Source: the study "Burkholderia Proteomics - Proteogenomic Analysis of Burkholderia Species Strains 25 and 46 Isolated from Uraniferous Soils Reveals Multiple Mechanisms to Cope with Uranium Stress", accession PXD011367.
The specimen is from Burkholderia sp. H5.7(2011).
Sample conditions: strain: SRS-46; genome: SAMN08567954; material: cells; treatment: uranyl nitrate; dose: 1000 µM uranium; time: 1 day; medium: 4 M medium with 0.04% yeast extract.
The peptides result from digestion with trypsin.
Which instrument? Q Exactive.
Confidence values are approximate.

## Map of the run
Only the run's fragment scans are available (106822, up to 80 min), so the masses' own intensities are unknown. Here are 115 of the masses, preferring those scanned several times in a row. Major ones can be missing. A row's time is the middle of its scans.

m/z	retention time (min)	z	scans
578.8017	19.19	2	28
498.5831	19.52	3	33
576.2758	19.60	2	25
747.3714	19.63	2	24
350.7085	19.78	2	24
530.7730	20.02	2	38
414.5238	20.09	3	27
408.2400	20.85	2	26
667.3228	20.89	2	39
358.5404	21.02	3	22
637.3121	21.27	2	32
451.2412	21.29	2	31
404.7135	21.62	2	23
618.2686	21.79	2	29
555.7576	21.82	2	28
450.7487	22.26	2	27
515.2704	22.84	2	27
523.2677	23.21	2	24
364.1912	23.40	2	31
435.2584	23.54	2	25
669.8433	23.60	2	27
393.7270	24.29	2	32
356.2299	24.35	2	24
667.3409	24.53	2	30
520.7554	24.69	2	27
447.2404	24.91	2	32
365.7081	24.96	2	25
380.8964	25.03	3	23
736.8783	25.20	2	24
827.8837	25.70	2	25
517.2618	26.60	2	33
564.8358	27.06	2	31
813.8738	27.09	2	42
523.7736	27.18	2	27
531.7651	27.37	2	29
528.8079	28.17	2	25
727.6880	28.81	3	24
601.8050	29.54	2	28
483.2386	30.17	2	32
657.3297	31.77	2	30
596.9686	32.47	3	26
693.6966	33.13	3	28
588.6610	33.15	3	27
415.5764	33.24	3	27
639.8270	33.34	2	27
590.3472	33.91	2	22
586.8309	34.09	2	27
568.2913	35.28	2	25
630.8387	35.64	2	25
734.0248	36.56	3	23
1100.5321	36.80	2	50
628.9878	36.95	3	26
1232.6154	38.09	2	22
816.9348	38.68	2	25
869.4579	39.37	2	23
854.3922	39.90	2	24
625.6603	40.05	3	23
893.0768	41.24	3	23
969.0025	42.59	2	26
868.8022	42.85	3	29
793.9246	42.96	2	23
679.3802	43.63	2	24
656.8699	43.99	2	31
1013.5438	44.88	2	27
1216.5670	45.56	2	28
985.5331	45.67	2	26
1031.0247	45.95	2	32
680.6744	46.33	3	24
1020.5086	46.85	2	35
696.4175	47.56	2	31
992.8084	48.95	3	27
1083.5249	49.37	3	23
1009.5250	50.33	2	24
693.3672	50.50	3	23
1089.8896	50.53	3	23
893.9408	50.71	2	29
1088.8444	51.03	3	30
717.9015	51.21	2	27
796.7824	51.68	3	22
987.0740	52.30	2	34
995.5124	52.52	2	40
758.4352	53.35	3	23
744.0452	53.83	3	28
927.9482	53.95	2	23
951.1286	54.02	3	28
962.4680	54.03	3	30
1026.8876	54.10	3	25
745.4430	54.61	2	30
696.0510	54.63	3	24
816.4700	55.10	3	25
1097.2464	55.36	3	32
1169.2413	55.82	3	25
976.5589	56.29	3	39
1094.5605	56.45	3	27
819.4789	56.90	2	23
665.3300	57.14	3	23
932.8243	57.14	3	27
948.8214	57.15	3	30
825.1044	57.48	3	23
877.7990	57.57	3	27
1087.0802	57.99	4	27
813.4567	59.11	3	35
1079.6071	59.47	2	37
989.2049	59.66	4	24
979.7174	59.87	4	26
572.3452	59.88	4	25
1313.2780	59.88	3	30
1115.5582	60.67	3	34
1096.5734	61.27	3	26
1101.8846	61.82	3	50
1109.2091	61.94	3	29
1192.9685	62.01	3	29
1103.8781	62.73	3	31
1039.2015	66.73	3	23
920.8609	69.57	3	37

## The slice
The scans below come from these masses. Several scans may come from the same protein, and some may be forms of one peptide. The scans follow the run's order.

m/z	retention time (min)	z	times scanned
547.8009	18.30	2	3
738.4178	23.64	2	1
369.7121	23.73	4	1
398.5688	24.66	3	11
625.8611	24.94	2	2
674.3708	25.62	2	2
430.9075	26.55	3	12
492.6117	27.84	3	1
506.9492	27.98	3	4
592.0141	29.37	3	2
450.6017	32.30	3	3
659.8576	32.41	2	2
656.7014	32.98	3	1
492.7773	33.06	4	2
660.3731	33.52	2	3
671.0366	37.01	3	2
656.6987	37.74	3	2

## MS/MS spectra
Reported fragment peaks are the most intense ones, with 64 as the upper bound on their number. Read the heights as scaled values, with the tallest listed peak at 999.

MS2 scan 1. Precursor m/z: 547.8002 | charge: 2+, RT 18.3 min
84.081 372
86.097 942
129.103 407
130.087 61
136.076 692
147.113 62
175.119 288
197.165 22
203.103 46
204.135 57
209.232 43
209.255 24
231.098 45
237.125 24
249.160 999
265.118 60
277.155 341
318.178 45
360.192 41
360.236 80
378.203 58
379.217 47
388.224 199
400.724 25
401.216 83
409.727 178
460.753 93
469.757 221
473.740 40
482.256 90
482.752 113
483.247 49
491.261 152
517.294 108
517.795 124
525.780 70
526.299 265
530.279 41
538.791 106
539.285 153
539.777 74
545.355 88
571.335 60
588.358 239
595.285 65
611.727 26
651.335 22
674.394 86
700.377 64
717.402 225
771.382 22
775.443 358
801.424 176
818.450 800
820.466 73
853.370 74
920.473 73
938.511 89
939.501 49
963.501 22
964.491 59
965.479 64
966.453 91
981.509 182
Fragment annotation:
mz,ion
84.081,immonium K-NH3
86.097,immonium L/I
136.076,immonium Y
175.119,y1
203.103,int TE-CO
231.098,int TE
237.125,int YT-CO
249.160,a2
265.118,int YT
277.155,b2
360.192,b3-H2O
360.236,y3
378.203,b3
400.724,y7-H2O²⁺
401.216,y7-NH3²⁺
409.727,y7²⁺
482.256,y8-H2O²⁺
482.752,y8-NH3²⁺
491.261,y8²⁺
539.285,p-NH3²⁺
571.335,y5-NH3
588.358,y5
700.377,y6-NH3
717.402,y6
801.424,y7-NH3
818.450,y7
963.501,y8-H2O
964.491,y8-NH3
981.509,y8
Proposed peptides:
1. IYTEGK(carb)GKR (0.75)
2. IYTEGKGK(carb)R (0.10)
From: OmpA-like domain-containing protein (WK53_21615, A0AAW3NJX5, Burkholderia ubonensis)

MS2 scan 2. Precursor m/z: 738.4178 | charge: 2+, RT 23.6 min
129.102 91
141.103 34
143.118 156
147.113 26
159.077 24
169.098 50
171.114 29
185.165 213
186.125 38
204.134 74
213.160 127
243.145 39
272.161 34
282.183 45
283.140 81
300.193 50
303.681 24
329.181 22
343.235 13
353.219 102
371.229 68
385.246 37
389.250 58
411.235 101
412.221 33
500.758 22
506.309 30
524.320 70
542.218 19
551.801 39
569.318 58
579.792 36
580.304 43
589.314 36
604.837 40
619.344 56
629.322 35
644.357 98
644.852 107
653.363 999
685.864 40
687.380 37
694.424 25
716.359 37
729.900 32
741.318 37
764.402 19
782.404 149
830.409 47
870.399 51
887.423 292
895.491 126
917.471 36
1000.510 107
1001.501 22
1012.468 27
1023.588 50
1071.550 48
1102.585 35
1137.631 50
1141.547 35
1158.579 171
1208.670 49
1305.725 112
Fragment annotation:
mz,ion
129.102,y1-H2O
141.103,int PA-CO
143.118,a2
147.113,y1
169.098,int PA
171.114,b2
186.125,y2-H2O
204.134,y2
243.145,int NK
282.183,int IPA
283.140,int PAN
389.250,y4
411.235,int PANK
524.320,int PANKI
569.318,y10²⁺
604.837,y11²⁺
619.344,y6
644.357,y12-H2O²⁺
644.852,y12-NH3²⁺
653.363,y12²⁺
687.380,int PANKIY
694.424,b7
729.900,p-NH3²⁺
764.402,y7-H2O
782.404,y7
895.491,y8
1023.588,y9
1137.631,y10
1208.670,y11
1305.725,y12
Proposed peptides:
1. GIPANKIYTEGKGK (0.99)
From: OmpA-like domain-containing protein (WK53_21615, A0AAW3NJX5, Burkholderia ubonensis)

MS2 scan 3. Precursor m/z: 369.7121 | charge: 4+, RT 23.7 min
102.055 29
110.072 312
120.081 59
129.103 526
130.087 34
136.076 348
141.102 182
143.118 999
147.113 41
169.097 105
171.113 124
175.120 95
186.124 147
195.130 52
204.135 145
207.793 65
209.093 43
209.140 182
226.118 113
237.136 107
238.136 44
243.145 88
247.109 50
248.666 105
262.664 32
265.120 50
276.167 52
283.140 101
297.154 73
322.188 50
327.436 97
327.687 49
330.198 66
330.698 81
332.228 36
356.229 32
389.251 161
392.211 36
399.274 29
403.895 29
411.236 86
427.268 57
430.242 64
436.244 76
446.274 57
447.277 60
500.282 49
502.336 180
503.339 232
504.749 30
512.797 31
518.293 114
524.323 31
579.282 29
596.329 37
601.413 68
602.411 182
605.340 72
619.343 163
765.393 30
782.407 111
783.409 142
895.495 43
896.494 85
The same neutral mass as scan 2, at another charge and at about the same time. Shared peaks include that scan's b2, y1, y2, y4, y6, y7 and y8.
Fragment annotation:
mz,ion
102.055,immonium E
129.103,y1-H2O
130.087,y1-NH3
136.076,immonium Y
143.118,a2
147.113,y1
171.113,b2
186.124,y2-H2O
195.130,y4²⁺
204.135,y2
243.145,int GKG
283.140,int PAN
332.228,y3
356.229,int NKI
389.251,y4
411.236,int PANK
427.268,int ANKI
500.282,y5-H2O
518.293,y5
524.323,int PANKI
596.329,y11-NH3²⁺
619.343,y6
782.407,y7
895.495,y8
Proposed peptides:
1. GIPANKIYTEGKGK (0.99)
From: OmpA-like domain-containing protein (WK53_21615, A0AAW3NJX5, Burkholderia ubonensis)

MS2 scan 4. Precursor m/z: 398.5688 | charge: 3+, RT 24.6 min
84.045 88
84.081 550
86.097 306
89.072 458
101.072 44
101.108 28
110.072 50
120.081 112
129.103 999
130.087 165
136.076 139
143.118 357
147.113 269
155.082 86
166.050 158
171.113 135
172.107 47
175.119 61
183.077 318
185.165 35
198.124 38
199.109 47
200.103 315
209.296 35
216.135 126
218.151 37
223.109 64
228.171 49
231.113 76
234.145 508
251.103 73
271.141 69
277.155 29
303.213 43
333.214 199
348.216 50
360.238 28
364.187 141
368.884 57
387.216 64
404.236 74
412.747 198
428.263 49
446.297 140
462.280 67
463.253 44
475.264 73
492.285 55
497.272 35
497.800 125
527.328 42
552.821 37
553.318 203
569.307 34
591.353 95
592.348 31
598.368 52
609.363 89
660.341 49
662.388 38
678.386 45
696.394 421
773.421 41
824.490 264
Fragment annotation:
mz,ion
84.045,immonium Q-NH3
84.081,immonium K-NH3
86.097,immonium L/I
101.072,immonium Q
101.108,immonium K
129.103,y1-H2O
130.087,y1-NH3
136.076,immonium Y
143.118,int AV-CO
147.113,y1
171.113,int AV
172.107,a2
183.077,b2-NH3
200.103,b2
216.135,y2-H2O
223.109,int SY-CO
228.171,int VK
234.145,y2
251.103,int SY
271.141,b3
277.155,int YL
333.214,y3
364.187,int SYL
404.236,y7-NH3²⁺
412.747,y7²⁺
446.297,y4
462.280,y8²⁺
463.253,int SYLV
492.285,int KSYL
497.800,y9²⁺
552.821,y10-H2O²⁺
553.318,y10-NH3²⁺
591.353,y5-H2O
609.363,y5
678.386,y6-H2O
696.394,y6
824.490,y7
Proposed peptides:
1. AQAVKSYLVSK (0.99)
From: OmpA-like domain-containing protein (WK53_21615, A0AAW3NJX5, Burkholderia ubonensis)

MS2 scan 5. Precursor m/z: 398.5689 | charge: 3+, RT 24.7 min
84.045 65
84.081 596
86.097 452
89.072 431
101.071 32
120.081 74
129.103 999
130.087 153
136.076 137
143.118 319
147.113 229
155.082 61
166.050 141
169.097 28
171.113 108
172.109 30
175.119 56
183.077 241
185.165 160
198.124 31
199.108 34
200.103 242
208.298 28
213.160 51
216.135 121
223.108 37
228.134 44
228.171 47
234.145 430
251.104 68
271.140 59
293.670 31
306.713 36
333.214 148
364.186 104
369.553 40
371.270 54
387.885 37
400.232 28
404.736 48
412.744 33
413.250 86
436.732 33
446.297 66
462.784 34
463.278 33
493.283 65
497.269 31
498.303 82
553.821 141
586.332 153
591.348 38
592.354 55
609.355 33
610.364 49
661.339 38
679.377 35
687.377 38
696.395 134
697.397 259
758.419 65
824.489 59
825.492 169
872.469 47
Same precursor as scan 4 and at about the same time. Recurring here: that scan's y1, y2, y3, y4, y5, y6, y7 and y7²⁺.
Fragment annotation:
mz,ion
84.045,immonium Q-NH3
84.081,immonium K-NH3
86.097,immonium L/I
101.071,immonium Q
129.103,y1-H2O
130.087,y1-NH3
136.076,immonium Y
147.113,y1
172.109,a2
183.077,b2-NH3
200.103,b2
216.135,y2-H2O
234.145,y2
271.140,b3
333.214,y3
364.186,int SYL
412.744,y7²⁺
446.297,y4
498.303,b5
591.348,y5-H2O
609.355,y5
696.395,y6
824.489,y7
Proposed peptides:
1. AQAVKSYLVSK (0.99)
From: OmpA-like domain-containing protein (WK53_21615, A0AAW3NJX5, Burkholderia ubonensis)

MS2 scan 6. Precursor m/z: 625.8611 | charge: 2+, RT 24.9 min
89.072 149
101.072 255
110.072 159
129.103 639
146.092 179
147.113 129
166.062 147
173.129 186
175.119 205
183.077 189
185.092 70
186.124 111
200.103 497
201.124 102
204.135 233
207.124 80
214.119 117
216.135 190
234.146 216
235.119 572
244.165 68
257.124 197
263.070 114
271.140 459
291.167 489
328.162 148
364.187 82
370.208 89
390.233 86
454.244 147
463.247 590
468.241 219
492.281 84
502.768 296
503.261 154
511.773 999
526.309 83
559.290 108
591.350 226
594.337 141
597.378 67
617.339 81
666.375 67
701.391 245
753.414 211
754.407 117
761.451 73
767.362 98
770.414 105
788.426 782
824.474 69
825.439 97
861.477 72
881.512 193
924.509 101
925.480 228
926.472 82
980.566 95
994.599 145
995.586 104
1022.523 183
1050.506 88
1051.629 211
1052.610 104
Fragment annotation: none made
Proposed peptides: no reliable match

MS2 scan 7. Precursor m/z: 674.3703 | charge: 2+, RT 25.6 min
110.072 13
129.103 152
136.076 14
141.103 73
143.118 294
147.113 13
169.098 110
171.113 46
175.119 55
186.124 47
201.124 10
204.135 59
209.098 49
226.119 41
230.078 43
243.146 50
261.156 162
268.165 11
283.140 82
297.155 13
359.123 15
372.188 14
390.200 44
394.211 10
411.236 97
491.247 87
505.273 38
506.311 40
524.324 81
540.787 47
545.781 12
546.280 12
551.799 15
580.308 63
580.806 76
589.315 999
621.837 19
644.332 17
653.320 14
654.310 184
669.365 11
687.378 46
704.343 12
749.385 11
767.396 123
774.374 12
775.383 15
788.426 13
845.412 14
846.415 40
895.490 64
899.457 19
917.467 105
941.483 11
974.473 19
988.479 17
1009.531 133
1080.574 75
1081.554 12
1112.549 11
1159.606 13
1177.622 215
Relative to scan 3, this peptide measures about 128.09 Da lighter. The peaks in common include scan 3's b2, y1 and y2. Moved by the same mass: scan 3's y5 to 390.200 (y3 here), y6 to 491.247 (y4 here), y7 to 654.310 (y5 here), y8 to 767.396 (y6 here).
Fragment annotation:
mz,ion
129.103,y1-H2O
136.076,immonium Y
141.103,int PA-CO
143.118,a2
147.113,y1
169.098,int PA
171.113,b2
186.124,y2-H2O
204.135,y2
243.146,int NK
268.165,b3
283.140,int PAN
372.188,y3-H2O
390.200,y3
411.236,int PANK
491.247,y4
505.273,y8²⁺
524.324,int PANKI
540.787,y9²⁺
580.308,y10-H2O²⁺
580.806,y10-NH3²⁺
589.315,y10²⁺
654.310,y5
749.385,y6-H2O
767.396,y6
895.490,y7
1009.531,y8
1080.574,y9
1159.606,y10-H2O
1177.622,y10
Proposed peptides:
1. GIPANKIYTE(cam)GK (0.65)
2. GIPANKIYTEGK(cam) (0.05)
From: OmpA-like domain-containing protein (WK53_21615, A0AAW3NJX5, Burkholderia ubonensis), if the peptide is right

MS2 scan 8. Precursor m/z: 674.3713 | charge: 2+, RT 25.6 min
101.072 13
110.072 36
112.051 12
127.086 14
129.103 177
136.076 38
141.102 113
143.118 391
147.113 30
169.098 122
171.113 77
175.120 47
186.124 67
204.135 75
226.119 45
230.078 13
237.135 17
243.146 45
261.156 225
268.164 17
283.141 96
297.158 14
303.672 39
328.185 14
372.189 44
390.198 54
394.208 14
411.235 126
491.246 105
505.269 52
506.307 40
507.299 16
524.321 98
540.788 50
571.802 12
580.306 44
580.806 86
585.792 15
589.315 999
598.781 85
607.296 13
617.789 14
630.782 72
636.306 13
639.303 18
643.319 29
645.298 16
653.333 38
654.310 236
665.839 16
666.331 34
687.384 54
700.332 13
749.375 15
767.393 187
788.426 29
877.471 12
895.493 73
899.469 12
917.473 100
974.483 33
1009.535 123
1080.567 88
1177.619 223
Against scan 3, the neutral mass is about 128.09 Da lighter. The peaks in common include that scan's b2, y1 and y2. Shifted by that mass: that scan's y5 to 390.198 (y3 here), y6 to 491.246 (y4 here), y7 to 654.310 (y5 here), y8 to 767.393 (y6 here).
Fragment annotation:
mz,ion
129.103,y1-H2O
136.076,immonium Y
141.102,int PA-CO
143.118,a2
147.113,y1
169.098,int PA
171.113,b2
186.124,y2-H2O
204.135,y2
243.146,int NK
268.164,b3
283.141,int PAN
372.189,y3-H2O
390.198,y3
411.235,int PANK
491.246,y4
505.269,y8²⁺
524.321,int PANKI
540.788,y9²⁺
580.306,y10-H2O²⁺
580.806,y10-NH3²⁺
589.315,y10²⁺
654.310,y5
687.384,int PANKIY
767.393,y6
877.471,y7-H2O
895.493,y7
1009.535,y8
1080.567,y9
1177.619,y10
Proposed peptides:
1. GIPANKIYTE(cam)GK (0.65)
2. GIPANKIYTEGK(cam) (0.05)
From: OmpA-like domain-containing protein (WK53_21615, A0AAW3NJX5, Burkholderia ubonensis), if the peptide is right

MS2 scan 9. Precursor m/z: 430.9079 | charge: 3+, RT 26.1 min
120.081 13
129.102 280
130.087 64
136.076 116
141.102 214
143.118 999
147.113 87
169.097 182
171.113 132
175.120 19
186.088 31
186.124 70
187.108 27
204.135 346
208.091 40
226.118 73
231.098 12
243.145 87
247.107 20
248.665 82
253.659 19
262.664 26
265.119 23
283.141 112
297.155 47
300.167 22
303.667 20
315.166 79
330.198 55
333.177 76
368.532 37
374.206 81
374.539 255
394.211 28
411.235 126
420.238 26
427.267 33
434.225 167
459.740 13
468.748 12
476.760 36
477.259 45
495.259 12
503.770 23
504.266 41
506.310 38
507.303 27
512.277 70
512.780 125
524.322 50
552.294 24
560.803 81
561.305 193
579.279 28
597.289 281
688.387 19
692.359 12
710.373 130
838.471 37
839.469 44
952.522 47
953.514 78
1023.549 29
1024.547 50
Relative to scan 3, the neutral mass is about 185.12 Da lighter. The peaks in common include that scan's b2, y1 and y2. Shifted by that mass: that scan's y5 to 333.177 (y3 here), y6 to 434.225 (y4 here), y7 to 597.289 (y5 here), y8 to 710.373 (y6 here).
Fragment annotation:
mz,ion
129.102,y1-H2O
130.087,y1-NH3
136.076,immonium Y
141.102,int PA-CO
143.118,a2
147.113,y1
169.097,int PA
171.113,b2
186.088,int AN
186.124,y2-H2O
187.108,y2-NH3
204.135,y2
231.098,int TE
243.145,int NK
247.107,int YT-H2O
265.119,int YT
283.141,int PAN
315.166,y3-H2O
333.177,y3
374.206,y10³⁺
411.235,int PANK
427.267,int ANKI
434.225,y4
476.760,y8²⁺
503.770,y9-NH3²⁺
512.277,y9²⁺
524.322,int PANKI
552.294,y10-NH3²⁺
560.803,y10²⁺
579.279,y5-H2O
597.289,y5
692.359,y6-H2O
710.373,y6
838.471,y7
1023.549,y9
Proposed peptides:
1. GIPANKIYTEGK (0.99)
From: OmpA-like domain-containing protein (WK53_21615, A0AAW3NJX5, Burkholderia ubonensis)

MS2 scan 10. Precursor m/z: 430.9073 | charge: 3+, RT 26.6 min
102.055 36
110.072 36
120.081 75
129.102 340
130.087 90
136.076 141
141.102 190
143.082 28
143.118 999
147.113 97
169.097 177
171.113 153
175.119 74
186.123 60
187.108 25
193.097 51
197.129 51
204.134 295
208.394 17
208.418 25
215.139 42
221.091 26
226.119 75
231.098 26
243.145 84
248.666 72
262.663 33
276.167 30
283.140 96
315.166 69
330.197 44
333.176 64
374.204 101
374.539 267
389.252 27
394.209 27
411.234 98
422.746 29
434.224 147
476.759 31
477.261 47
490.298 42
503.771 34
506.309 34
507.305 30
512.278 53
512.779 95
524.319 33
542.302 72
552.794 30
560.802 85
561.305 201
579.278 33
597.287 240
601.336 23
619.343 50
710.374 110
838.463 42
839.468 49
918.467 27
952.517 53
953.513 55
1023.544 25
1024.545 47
The same precursor as scan 9 and at about the same time. Shared peaks include scan 9's y5, y6, y7, y8²⁺, y9, y9²⁺, y10²⁺ and y10³⁺.
Fragment annotation:
mz,ion
102.055,immonium E
129.102,y1-H2O
130.087,y1-NH3
136.076,immonium Y
141.102,int PA-CO
143.118,a2
147.113,y1
169.097,int PA
171.113,b2
186.123,y2-H2O
187.108,y2-NH3
204.134,y2
231.098,int TE
243.145,int NK
283.140,int PAN
315.166,y3-H2O
333.176,y3
374.204,y10³⁺
411.234,int PANK
434.224,y4
476.759,y8²⁺
512.278,y9²⁺
524.319,int PANKI
560.802,y10²⁺
579.278,y5-H2O
597.287,y5
710.374,y6
838.463,y7
839.468,b8-H2O
952.517,y8
953.513,y8 iso1
1023.544,y9
Proposed peptides:
1. GIPANKIYTEGK (0.99)
From: OmpA-like domain-containing protein (WK53_21615, A0AAW3NJX5, Burkholderia ubonensis)

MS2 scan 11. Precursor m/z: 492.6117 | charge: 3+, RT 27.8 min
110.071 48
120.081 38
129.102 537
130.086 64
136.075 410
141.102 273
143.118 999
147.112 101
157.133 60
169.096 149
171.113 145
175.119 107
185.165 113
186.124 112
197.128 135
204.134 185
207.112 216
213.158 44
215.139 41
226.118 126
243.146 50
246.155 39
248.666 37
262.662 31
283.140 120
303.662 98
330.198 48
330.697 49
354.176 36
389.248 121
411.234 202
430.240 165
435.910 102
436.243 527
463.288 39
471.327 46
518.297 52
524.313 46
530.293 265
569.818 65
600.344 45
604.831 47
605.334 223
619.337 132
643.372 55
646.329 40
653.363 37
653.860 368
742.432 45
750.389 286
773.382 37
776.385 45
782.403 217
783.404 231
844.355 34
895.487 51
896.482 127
Same neutral mass as scan 3, at another charge, but 4 min later. The peaks in common include scan 3's b2, y1, y2, y4, y5, y6, y7 and y8.
Fragment annotation:
mz,ion
129.102,y1-H2O
130.086,y1-NH3
136.075,immonium Y
143.118,a2
147.112,y1
171.113,b2
186.124,y2-H2O
204.134,y2
243.146,int GKG
283.140,int PAN
389.248,y4
411.234,int PANK
435.910,y12³⁺
518.297,y5
604.831,y11²⁺
619.337,y6
653.363,y12²⁺
782.403,y7
895.487,y8
Proposed peptides:
1. GIPANKIYTEGKGK (0.99)
From: OmpA-like domain-containing protein (WK53_21615, A0AAW3NJX5, Burkholderia ubonensis)

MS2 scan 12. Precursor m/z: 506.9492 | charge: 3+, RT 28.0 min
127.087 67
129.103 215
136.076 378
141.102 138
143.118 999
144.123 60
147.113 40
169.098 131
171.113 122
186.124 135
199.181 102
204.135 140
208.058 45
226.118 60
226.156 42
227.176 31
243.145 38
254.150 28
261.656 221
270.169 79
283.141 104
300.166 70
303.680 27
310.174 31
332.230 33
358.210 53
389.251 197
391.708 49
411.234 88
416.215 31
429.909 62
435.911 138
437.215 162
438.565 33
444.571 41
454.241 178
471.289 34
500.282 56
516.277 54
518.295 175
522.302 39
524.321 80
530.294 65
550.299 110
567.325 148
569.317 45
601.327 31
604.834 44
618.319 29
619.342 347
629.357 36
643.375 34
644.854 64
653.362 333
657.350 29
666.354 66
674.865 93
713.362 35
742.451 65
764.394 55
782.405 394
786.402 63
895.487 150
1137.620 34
Fragment annotation: none made
Proposed peptides: unidentified

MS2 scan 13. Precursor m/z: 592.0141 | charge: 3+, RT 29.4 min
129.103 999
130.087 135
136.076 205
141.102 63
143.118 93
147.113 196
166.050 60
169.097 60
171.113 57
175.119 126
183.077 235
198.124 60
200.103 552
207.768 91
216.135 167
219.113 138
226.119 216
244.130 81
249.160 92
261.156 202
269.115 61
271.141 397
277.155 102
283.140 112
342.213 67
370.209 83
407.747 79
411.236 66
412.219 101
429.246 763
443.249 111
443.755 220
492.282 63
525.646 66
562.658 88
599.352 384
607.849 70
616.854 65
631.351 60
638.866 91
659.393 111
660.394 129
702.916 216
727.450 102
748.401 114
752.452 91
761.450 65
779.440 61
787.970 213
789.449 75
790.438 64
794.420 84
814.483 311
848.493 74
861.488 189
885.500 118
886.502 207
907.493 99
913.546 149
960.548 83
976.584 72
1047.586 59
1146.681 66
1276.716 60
Relative to scan 5, this peptide measures about 580.34 Da heavier. The peaks in common include that scan's b2, b3 and y1. Moved by the same mass, divided by the ion's charge: scan 5's y2 to 814.483 (y8 here), y3 to 913.546 (y9 here), y7²⁺ to 702.916 (y13²⁺ here).
Fragment annotation:
mz,ion
129.103,y1-H2O
130.087,y1-NH3
136.076,immonium Y
141.102,int PA-CO
143.118,int AV-CO
147.113,y1
169.097,int PA
171.113,int AV
183.077,b2-NH3
198.124,int KS-H2O
200.103,b2
216.135,int KS
244.130,y2-NH3
249.160,int YL-CO
261.156,y2
271.141,b3
277.155,int YL
283.140,int PAN
342.213,a4
370.209,b4
407.747,y8²⁺
411.236,y4-H2O
412.219,y4-NH3
429.246,y4
492.282,int KSYL
525.646,y15³⁺
599.352,y6
607.849,b12-H2O²⁺
616.854,b12²⁺
638.866,y12²⁺
702.916,y13²⁺
727.450,y7
748.401,b7
752.452,y14²⁺
787.970,y15²⁺
814.483,y8
861.488,b8
913.546,y9
960.548,b9
1047.586,b10
Proposed peptides:
1. AQAVKSYLVSKGIPANK (0.99)
From: OmpA-like domain-containing protein (WK53_21615, A0AAW3NJX5, Burkholderia ubonensis)

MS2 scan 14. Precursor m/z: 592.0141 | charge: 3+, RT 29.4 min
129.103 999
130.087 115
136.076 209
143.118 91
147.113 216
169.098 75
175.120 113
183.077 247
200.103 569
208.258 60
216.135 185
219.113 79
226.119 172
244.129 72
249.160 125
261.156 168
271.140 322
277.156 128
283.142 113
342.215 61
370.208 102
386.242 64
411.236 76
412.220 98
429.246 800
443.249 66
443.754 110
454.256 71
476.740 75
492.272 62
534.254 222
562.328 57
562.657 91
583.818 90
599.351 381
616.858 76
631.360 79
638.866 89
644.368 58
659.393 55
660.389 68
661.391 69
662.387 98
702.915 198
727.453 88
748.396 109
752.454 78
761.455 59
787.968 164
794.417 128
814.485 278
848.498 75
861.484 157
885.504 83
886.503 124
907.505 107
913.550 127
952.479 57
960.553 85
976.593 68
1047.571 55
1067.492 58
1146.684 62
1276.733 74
Same precursor as scan 13 and at about the same time. Recurring here: that scan's y6, y7, y8, y9, y12²⁺, y13²⁺, y14²⁺ and y15²⁺.
Fragment annotation:
mz,ion
129.103,y1-H2O
130.087,y1-NH3
136.076,immonium Y
147.113,y1
169.098,int PA
183.077,b2-NH3
200.103,b2
216.135,int KS
244.129,y2-NH3
249.160,int YL-CO
261.156,y2
271.140,b3
277.156,int YL
283.142,int PAN
342.215,a4
370.208,b4
386.242,int AVKS
411.236,y4-H2O
412.220,y4-NH3
429.246,y4
599.351,y6
616.858,b12²⁺
638.866,y12²⁺
702.915,y13²⁺
727.453,y7
748.396,b7
752.454,y14²⁺
787.968,y15²⁺
814.485,y8
861.484,b8
913.550,y9
960.553,b9
1276.733,y12
Proposed peptides:
1. AQAVKSYLVSKGIPANK (0.99)
From: OmpA-like domain-containing protein (WK53_21615, A0AAW3NJX5, Burkholderia ubonensis)

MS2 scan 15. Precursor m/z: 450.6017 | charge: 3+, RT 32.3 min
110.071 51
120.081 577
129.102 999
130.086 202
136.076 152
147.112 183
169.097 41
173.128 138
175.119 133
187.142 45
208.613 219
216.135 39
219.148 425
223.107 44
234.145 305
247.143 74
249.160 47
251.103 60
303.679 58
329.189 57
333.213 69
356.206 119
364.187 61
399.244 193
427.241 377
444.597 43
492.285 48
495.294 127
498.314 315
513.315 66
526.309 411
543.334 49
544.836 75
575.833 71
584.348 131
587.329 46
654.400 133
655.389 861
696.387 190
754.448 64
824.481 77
Against scan 5, the neutral mass is about 156.10 Da heavier. The peaks in common include scan 5's y1, y2, y3, y6 and y7. Shifted by that mass: that scan's b2 to 356.206 (b3 here), b3 to 427.241 (b4 here), b5 to 654.400 (b6 here).
Fragment annotation:
mz,ion
129.102,y1-H2O
130.086,y1-NH3
136.076,immonium Y
147.112,y1
216.135,y2-H2O
234.145,y2
333.213,y3
356.206,b3
364.187,int SYL
399.244,a4
427.241,b4
444.597,p-H2O³⁺
498.314,a5
526.309,b5
654.400,b6
696.387,y6
824.481,y7
Proposed peptides:
1. RAQAVKSYLVSK (0.99)
From: OmpA-like domain-containing protein (WK53_21615, A0AAW3NJX5, Burkholderia ubonensis)

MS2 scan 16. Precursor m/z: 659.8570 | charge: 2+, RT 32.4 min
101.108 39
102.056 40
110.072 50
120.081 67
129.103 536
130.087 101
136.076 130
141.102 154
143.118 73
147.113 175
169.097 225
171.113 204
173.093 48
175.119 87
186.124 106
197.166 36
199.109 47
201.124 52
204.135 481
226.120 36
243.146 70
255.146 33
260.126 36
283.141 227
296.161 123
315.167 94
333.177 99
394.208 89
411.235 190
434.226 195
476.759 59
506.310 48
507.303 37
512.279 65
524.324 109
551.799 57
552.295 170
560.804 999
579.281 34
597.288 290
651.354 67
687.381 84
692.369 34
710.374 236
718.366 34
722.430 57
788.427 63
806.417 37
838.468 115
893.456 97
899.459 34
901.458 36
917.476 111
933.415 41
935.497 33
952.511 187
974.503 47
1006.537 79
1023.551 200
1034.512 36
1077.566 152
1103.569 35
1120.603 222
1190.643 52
Against scan 9, this peptide measures about 28.00 Da heavier. The peaks in common include scan 9's y4, y5, y6, y7, y8²⁺, y9, y9²⁺ and y10²⁺. Moved by the same mass: scan 9's b2 to 199.109.
Fragment annotation:
mz,ion
101.108,immonium K
102.056,immonium E
129.103,y1-H2O
130.087,y1-NH3
136.076,immonium Y
141.102,int PA-CO
147.113,y1
169.097,int PA
171.113,a2
186.124,y2-H2O
199.109,b2
204.135,y2
243.146,int NK
283.141,int PAN
296.161,b3
315.167,y3-H2O
333.177,y3
411.235,int PANK
434.226,y4
476.759,y8²⁺
512.279,y9²⁺
524.324,int PANKI
551.799,y10-H2O²⁺
552.295,y10-NH3²⁺
560.804,y10²⁺
579.281,y5-H2O
597.288,y5
687.381,int PANKIY
692.369,y6-H2O
710.374,y6
838.468,y7
952.511,y8
1023.551,y9
1103.569,y10-NH3
1120.603,y10
Proposed peptides:
1. (fo)-GIPANKIYTEGK (0.90)
From: OmpA-like domain-containing protein (WK53_21615, A0AAW3NJX5, Burkholderia ubonensis)

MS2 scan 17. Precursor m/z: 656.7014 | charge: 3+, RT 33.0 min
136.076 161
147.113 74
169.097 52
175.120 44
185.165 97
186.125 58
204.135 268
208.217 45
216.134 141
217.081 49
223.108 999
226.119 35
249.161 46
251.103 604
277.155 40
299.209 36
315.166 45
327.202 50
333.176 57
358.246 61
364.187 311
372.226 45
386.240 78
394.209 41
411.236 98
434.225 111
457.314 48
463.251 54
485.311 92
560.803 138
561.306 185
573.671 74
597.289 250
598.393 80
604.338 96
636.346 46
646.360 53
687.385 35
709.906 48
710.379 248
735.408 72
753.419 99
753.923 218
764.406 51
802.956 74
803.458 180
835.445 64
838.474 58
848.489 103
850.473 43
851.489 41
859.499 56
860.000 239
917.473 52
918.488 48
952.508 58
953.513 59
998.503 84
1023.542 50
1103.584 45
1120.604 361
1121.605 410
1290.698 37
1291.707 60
Relative to scan 9, the neutral mass is about 677.38 Da heavier. Recurring here: scan 9's y2, y3, y4, y5, y6, y7, y9 and y10²⁺. Moved by the same mass: scan 9's b2 to 848.489 (b8 here).
Fragment annotation:
mz,ion
136.076,immonium Y
147.113,y1
169.097,int PA
186.125,y2-H2O
204.135,y2
216.134,int SK
223.108,a2
249.161,int YL-CO
251.103,b2
277.155,int YL
299.209,int KGI
315.166,y3-H2O
333.176,y3
364.187,b3
372.226,int VSKG
386.240,int SKGI
411.236,int PANK
434.225,y4
463.251,b4
560.803,y10²⁺
561.306,y10²⁺ iso1
597.289,y5
687.385,int PANKIY
709.906,y13²⁺
710.379,y6
735.408,b7
753.419,y14²⁺
802.956,y15²⁺
838.474,y7
848.489,b8
859.499,y16²⁺
952.508,y8
953.513,y8 iso1
1023.542,y9
1103.584,y10-NH3
1120.604,y10
1121.605,y10 iso1
1290.698,y12
Proposed peptides:
1. SYLVSKGIPANKIYTEGK (0.99)
From: OmpA-like domain-containing protein (WK53_21615, A0AAW3NJX5, Burkholderia ubonensis)
Probably co-isolated: TDVYAQAVYQR (2+), giving y1 175.120, b2 217.081, y5 636.346, y6 764.406, y7 835.445, y8 998.503

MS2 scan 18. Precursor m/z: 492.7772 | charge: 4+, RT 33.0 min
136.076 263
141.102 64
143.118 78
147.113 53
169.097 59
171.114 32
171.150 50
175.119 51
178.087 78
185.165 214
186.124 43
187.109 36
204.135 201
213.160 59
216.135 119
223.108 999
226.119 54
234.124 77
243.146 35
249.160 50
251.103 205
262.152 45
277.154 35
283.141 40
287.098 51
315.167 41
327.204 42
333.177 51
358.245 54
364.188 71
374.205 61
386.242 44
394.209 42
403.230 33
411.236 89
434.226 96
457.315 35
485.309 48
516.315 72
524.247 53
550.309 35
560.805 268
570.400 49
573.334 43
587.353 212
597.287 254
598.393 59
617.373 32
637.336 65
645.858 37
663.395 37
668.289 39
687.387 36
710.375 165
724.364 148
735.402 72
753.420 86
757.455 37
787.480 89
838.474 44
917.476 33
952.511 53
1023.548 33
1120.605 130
Same neutral mass as scan 17, in a different charge state and at about the same time. Recurring here: that scan's y5, y6, y7, y8, y9, y10, y10²⁺ and y14²⁺.
Fragment annotation:
mz,ion
136.076,immonium Y
141.102,int PA-CO
143.118,int GI-CO
147.113,y1
169.097,int PA
171.114,int GI
185.165,int LV-CO
186.124,y2-H2O
187.109,y2-NH3
204.135,y2
213.160,int LV
216.135,int SK
223.108,a2
243.146,int NK
249.160,int YL-CO
251.103,b2
277.154,int YL
283.141,int PAN
315.167,y3-H2O
333.177,y3
364.188,b3
374.205,y10³⁺
386.242,int SKGI
411.236,int PANK
434.226,y4
560.805,y10²⁺
573.334,y16³⁺
597.287,y5
645.858,y12²⁺
687.387,int PANKIY
710.375,y6
735.402,b7
753.420,y14²⁺
838.474,y7
952.511,y8
1023.548,y9
1120.605,y10
Proposed peptides:
1. SYLVSKGIPANKIYTEGK (0.99)
From: OmpA-like domain-containing protein (WK53_21615, A0AAW3NJX5, Burkholderia ubonensis)

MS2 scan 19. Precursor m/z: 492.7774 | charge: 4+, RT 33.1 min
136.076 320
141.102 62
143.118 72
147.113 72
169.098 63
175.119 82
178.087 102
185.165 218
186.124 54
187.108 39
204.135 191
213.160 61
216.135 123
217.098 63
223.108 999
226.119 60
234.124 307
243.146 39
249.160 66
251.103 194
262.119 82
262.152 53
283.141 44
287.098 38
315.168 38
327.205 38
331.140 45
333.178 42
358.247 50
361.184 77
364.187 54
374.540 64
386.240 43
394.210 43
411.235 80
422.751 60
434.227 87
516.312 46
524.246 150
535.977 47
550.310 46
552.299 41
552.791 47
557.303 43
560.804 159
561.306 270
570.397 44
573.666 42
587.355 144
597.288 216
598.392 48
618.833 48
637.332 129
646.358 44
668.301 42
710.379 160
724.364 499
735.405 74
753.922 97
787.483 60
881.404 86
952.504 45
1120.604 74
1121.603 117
Same precursor as scan 18 and at about the same time. Shared peaks include that scan's y2, y3, y4, y5, y6, y8, y10 and y10²⁺.
Fragment annotation:
mz,ion
136.076,immonium Y
141.102,int PA-CO
147.113,y1
169.098,int PA
185.165,int LV-CO
186.124,y2-H2O
187.108,y2-NH3
204.135,y2
213.160,int LV
216.135,int SK
223.108,a2
243.146,int NK
251.103,b2
283.141,int PAN
315.168,y3-H2O
333.178,y3
364.187,b3
386.240,int SKGI
411.235,int PANK
434.227,y4
557.303,b11-NH3²⁺
560.804,y10²⁺
597.288,y5
710.379,y6
735.405,b7
952.504,y8
1120.604,y10
Proposed peptides:
1. SYLVSKGIPANKIYTEGK (0.99)
From: OmpA-like domain-containing protein (WK53_21615, A0AAW3NJX5, Burkholderia ubonensis)

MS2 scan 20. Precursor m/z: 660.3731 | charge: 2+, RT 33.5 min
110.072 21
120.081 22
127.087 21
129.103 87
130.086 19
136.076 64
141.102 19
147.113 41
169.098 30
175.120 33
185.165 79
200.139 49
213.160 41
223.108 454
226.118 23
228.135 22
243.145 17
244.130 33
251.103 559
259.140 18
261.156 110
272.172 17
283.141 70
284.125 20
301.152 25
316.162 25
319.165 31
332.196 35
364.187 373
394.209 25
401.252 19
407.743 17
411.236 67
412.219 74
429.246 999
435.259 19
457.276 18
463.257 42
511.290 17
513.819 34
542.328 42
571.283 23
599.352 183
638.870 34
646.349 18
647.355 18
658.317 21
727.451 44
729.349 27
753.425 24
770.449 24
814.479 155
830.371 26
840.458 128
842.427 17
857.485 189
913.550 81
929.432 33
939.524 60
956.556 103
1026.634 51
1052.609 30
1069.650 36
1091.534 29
Against scan 13, this peptide measures about 454.29 Da lighter. Shared peaks include scan 13's y1, y2, y4 and y6.
Fragment annotation:
mz,ion
129.103,y1-H2O
130.086,y1-NH3
136.076,immonium Y
141.102,int PA-CO
147.113,y1
169.098,int PA
185.165,int LV-CO
213.160,int LV
223.108,a2
243.145,y2-H2O
244.130,y2-NH3
251.103,b2
259.140,int SK(carb)
261.156,y2
283.141,int PAN
316.162,int SK(carb)G
332.196,y3
364.187,b3
411.236,y4-H2O
412.219,y4-NH3
429.246,y4
435.259,a4
463.257,b4
542.328,y5
599.352,y6
753.425,y7-NH3
770.449,y7
840.458,y8-NH3
857.485,y8
939.524,y9-NH3
956.556,y9
1052.609,y10-NH3
1069.650,y10
Proposed peptides:
1. SYLVSK(carb)GIPANK (0.90)
From: OmpA-like domain-containing protein (WK53_21615, A0AAW3NJX5, Burkholderia ubonensis)

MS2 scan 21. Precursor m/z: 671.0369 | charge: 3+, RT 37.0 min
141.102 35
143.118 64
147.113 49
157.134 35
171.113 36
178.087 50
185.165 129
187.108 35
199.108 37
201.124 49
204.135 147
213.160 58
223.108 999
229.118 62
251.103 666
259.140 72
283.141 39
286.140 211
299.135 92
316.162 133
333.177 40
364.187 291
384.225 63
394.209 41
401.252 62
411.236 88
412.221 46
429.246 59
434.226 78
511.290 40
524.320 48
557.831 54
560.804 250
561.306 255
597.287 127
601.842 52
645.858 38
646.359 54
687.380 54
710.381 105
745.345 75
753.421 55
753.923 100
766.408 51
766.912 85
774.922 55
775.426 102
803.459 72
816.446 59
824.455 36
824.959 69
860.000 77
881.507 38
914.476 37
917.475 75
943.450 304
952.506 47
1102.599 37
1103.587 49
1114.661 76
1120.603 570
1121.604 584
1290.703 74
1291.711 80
Against scan 17, this peptide measures about 43.01 Da heavier. The peaks in common include scan 17's y3, y4, y5, y6, y8, y10, y10²⁺ and y12. Shifted by that mass, divided by the ion's charge: scan 17's y14²⁺ to 774.922, y15²⁺ to 824.455.
Fragment annotation:
mz,ion
143.118,int GI-CO
147.113,y1
171.113,int GI
185.165,int LV-CO
187.108,y2-NH3
204.135,y2
213.160,int LV
223.108,a2
251.103,b2
259.140,int SK(carb)
283.141,int PAN
316.162,int SK(carb)G
333.177,y3
364.187,b3
411.236,int PANK
429.246,int SK(carb)GI
434.226,y4
524.320,int PANKI
560.804,y10²⁺
561.306,y10²⁺ iso1
597.287,y5
645.858,y12²⁺
646.359,y12²⁺ iso1
687.380,int PANKIY
710.381,y6
766.408,y14-NH3²⁺
766.912,y14-NH3²⁺ iso1
774.922,y14²⁺
775.426,y14²⁺ iso1
824.455,y15²⁺
824.959,y15²⁺ iso1
952.506,y8
1102.599,y10-H2O
1103.587,y10-NH3
1120.603,y10
1121.604,y10 iso1
1290.703,y12
1291.711,y12 iso1
Proposed peptides:
1. SYLVSK(carb)GIPANKIYTEGK (0.90)
From: OmpA-like domain-containing protein (WK53_21615, A0AAW3NJX5, Burkholderia ubonensis)

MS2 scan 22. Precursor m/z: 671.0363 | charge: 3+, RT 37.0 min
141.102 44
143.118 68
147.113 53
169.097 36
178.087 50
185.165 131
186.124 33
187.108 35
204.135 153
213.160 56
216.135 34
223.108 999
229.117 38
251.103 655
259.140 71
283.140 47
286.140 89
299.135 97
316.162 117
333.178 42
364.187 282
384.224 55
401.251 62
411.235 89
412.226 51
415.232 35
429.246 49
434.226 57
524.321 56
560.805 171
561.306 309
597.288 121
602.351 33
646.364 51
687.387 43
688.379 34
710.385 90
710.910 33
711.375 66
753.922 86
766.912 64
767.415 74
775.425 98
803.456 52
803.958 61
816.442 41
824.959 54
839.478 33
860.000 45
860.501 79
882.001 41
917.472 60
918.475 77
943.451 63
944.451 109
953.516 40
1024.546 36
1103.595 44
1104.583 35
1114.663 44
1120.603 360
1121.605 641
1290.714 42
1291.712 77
Same precursor as scan 21 and at about the same time. The peaks in common include scan 21's y1, y2, y3, y4, y5, y10, y10²⁺ and y12.
Fragment annotation:
mz,ion
141.102,int PA-CO
147.113,y1
169.097,int PA
185.165,int LV-CO
186.124,y2-H2O
187.108,y2-NH3
204.135,y2
213.160,int LV
223.108,a2
251.103,b2
259.140,int SK(carb)
283.140,int PAN
316.162,int SK(carb)G
333.178,y3
364.187,b3
411.235,int PANK
415.232,int VSK(carb)G
429.246,int SK(carb)GI
434.226,y4
524.321,int PANKI
560.805,y10²⁺
597.288,y5
687.387,int PANKIY
1120.603,y10
1290.714,y12
Proposed peptides:
1. SYLVSK(carb)GIPANKIYTEGK (0.90)
From: OmpA-like domain-containing protein (WK53_21615, A0AAW3NJX5, Burkholderia ubonensis)

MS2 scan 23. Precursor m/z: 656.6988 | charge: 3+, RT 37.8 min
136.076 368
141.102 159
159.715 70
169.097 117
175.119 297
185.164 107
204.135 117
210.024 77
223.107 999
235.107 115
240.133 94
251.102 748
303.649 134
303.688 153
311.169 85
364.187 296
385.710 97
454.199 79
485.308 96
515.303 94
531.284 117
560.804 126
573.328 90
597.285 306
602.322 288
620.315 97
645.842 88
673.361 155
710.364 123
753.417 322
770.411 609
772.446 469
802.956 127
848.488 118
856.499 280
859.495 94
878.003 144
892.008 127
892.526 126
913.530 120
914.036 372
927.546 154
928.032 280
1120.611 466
The same neutral mass as scan 18, in a different charge state, but 5 min later. Shared peaks include that scan's b2, b3, y2, y5, y10²⁺ and y14²⁺.
Fragment annotation:
mz,ion
136.076,immonium Y
141.102,int PA-CO
169.097,int PA
204.135,y2
223.107,a2
251.102,b2
364.187,b3
560.804,y10²⁺
597.285,y5
753.417,y14²⁺
802.956,y15²⁺
848.488,b8
859.495,y16²⁺
Proposed peptides:
1. SYLVSKGIPANKIYTEGK (0.90)
From: OmpA-like domain-containing protein (WK53_21615, A0AAW3NJX5, Burkholderia ubonensis)

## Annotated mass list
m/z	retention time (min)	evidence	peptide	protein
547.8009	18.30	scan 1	IYTEGK(carb)GKR (site uncertain)	OmpA-like domain-containing protein (A0AAW3NJX5)
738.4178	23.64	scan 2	GIPANKIYTEGKGK	OmpA-like domain-containing protein (A0AAW3NJX5)
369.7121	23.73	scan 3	GIPANKIYTEGKGK	OmpA-like domain-containing protein (A0AAW3NJX5)
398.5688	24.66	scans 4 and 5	AQAVKSYLVSK	OmpA-like domain-containing protein (A0AAW3NJX5)
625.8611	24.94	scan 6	unassigned	-
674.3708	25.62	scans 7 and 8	GIPANKIYTE(cam)GK (uncertain)	OmpA-like domain-containing protein (A0AAW3NJX5), if the peptide is right
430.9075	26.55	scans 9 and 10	GIPANKIYTEGK	OmpA-like domain-containing protein (A0AAW3NJX5)
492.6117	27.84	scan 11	GIPANKIYTEGKGK	OmpA-like domain-containing protein (A0AAW3NJX5)
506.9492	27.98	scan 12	unassigned	-
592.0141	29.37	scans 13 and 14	AQAVKSYLVSKGIPANK	OmpA-like domain-containing protein (A0AAW3NJX5)
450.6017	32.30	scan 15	RAQAVKSYLVSK	OmpA-like domain-containing protein (A0AAW3NJX5)
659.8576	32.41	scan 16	(fo)-GIPANKIYTEGK	OmpA-like domain-containing protein (A0AAW3NJX5)
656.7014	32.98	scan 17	SYLVSKGIPANKIYTEGK	OmpA-like domain-containing protein (A0AAW3NJX5)
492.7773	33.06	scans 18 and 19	SYLVSKGIPANKIYTEGK	OmpA-like domain-containing protein (A0AAW3NJX5)
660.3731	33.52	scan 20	SYLVSK(carb)GIPANK	OmpA-like domain-containing protein (A0AAW3NJX5)
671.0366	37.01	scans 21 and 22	SYLVSK(carb)GIPANKIYTEGK	OmpA-like domain-containing protein (A0AAW3NJX5)
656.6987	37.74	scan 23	SYLVSKGIPANKIYTEGK	OmpA-like domain-containing protein (A0AAW3NJX5)

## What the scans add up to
- Scans 1, 2, 3, 4, 5, 9, 10, 11, 13, 14, 15, 16, 17, 18, 19, 20, 21, 22 and 23: 8 peptides of OmpA-like domain-containing protein (WK53_21615, A0AAW3NJX5, Burkholderia ubonensis). These scans cover residues 154-180 of its 223 residues. Scans 7 and 8 may belong here too.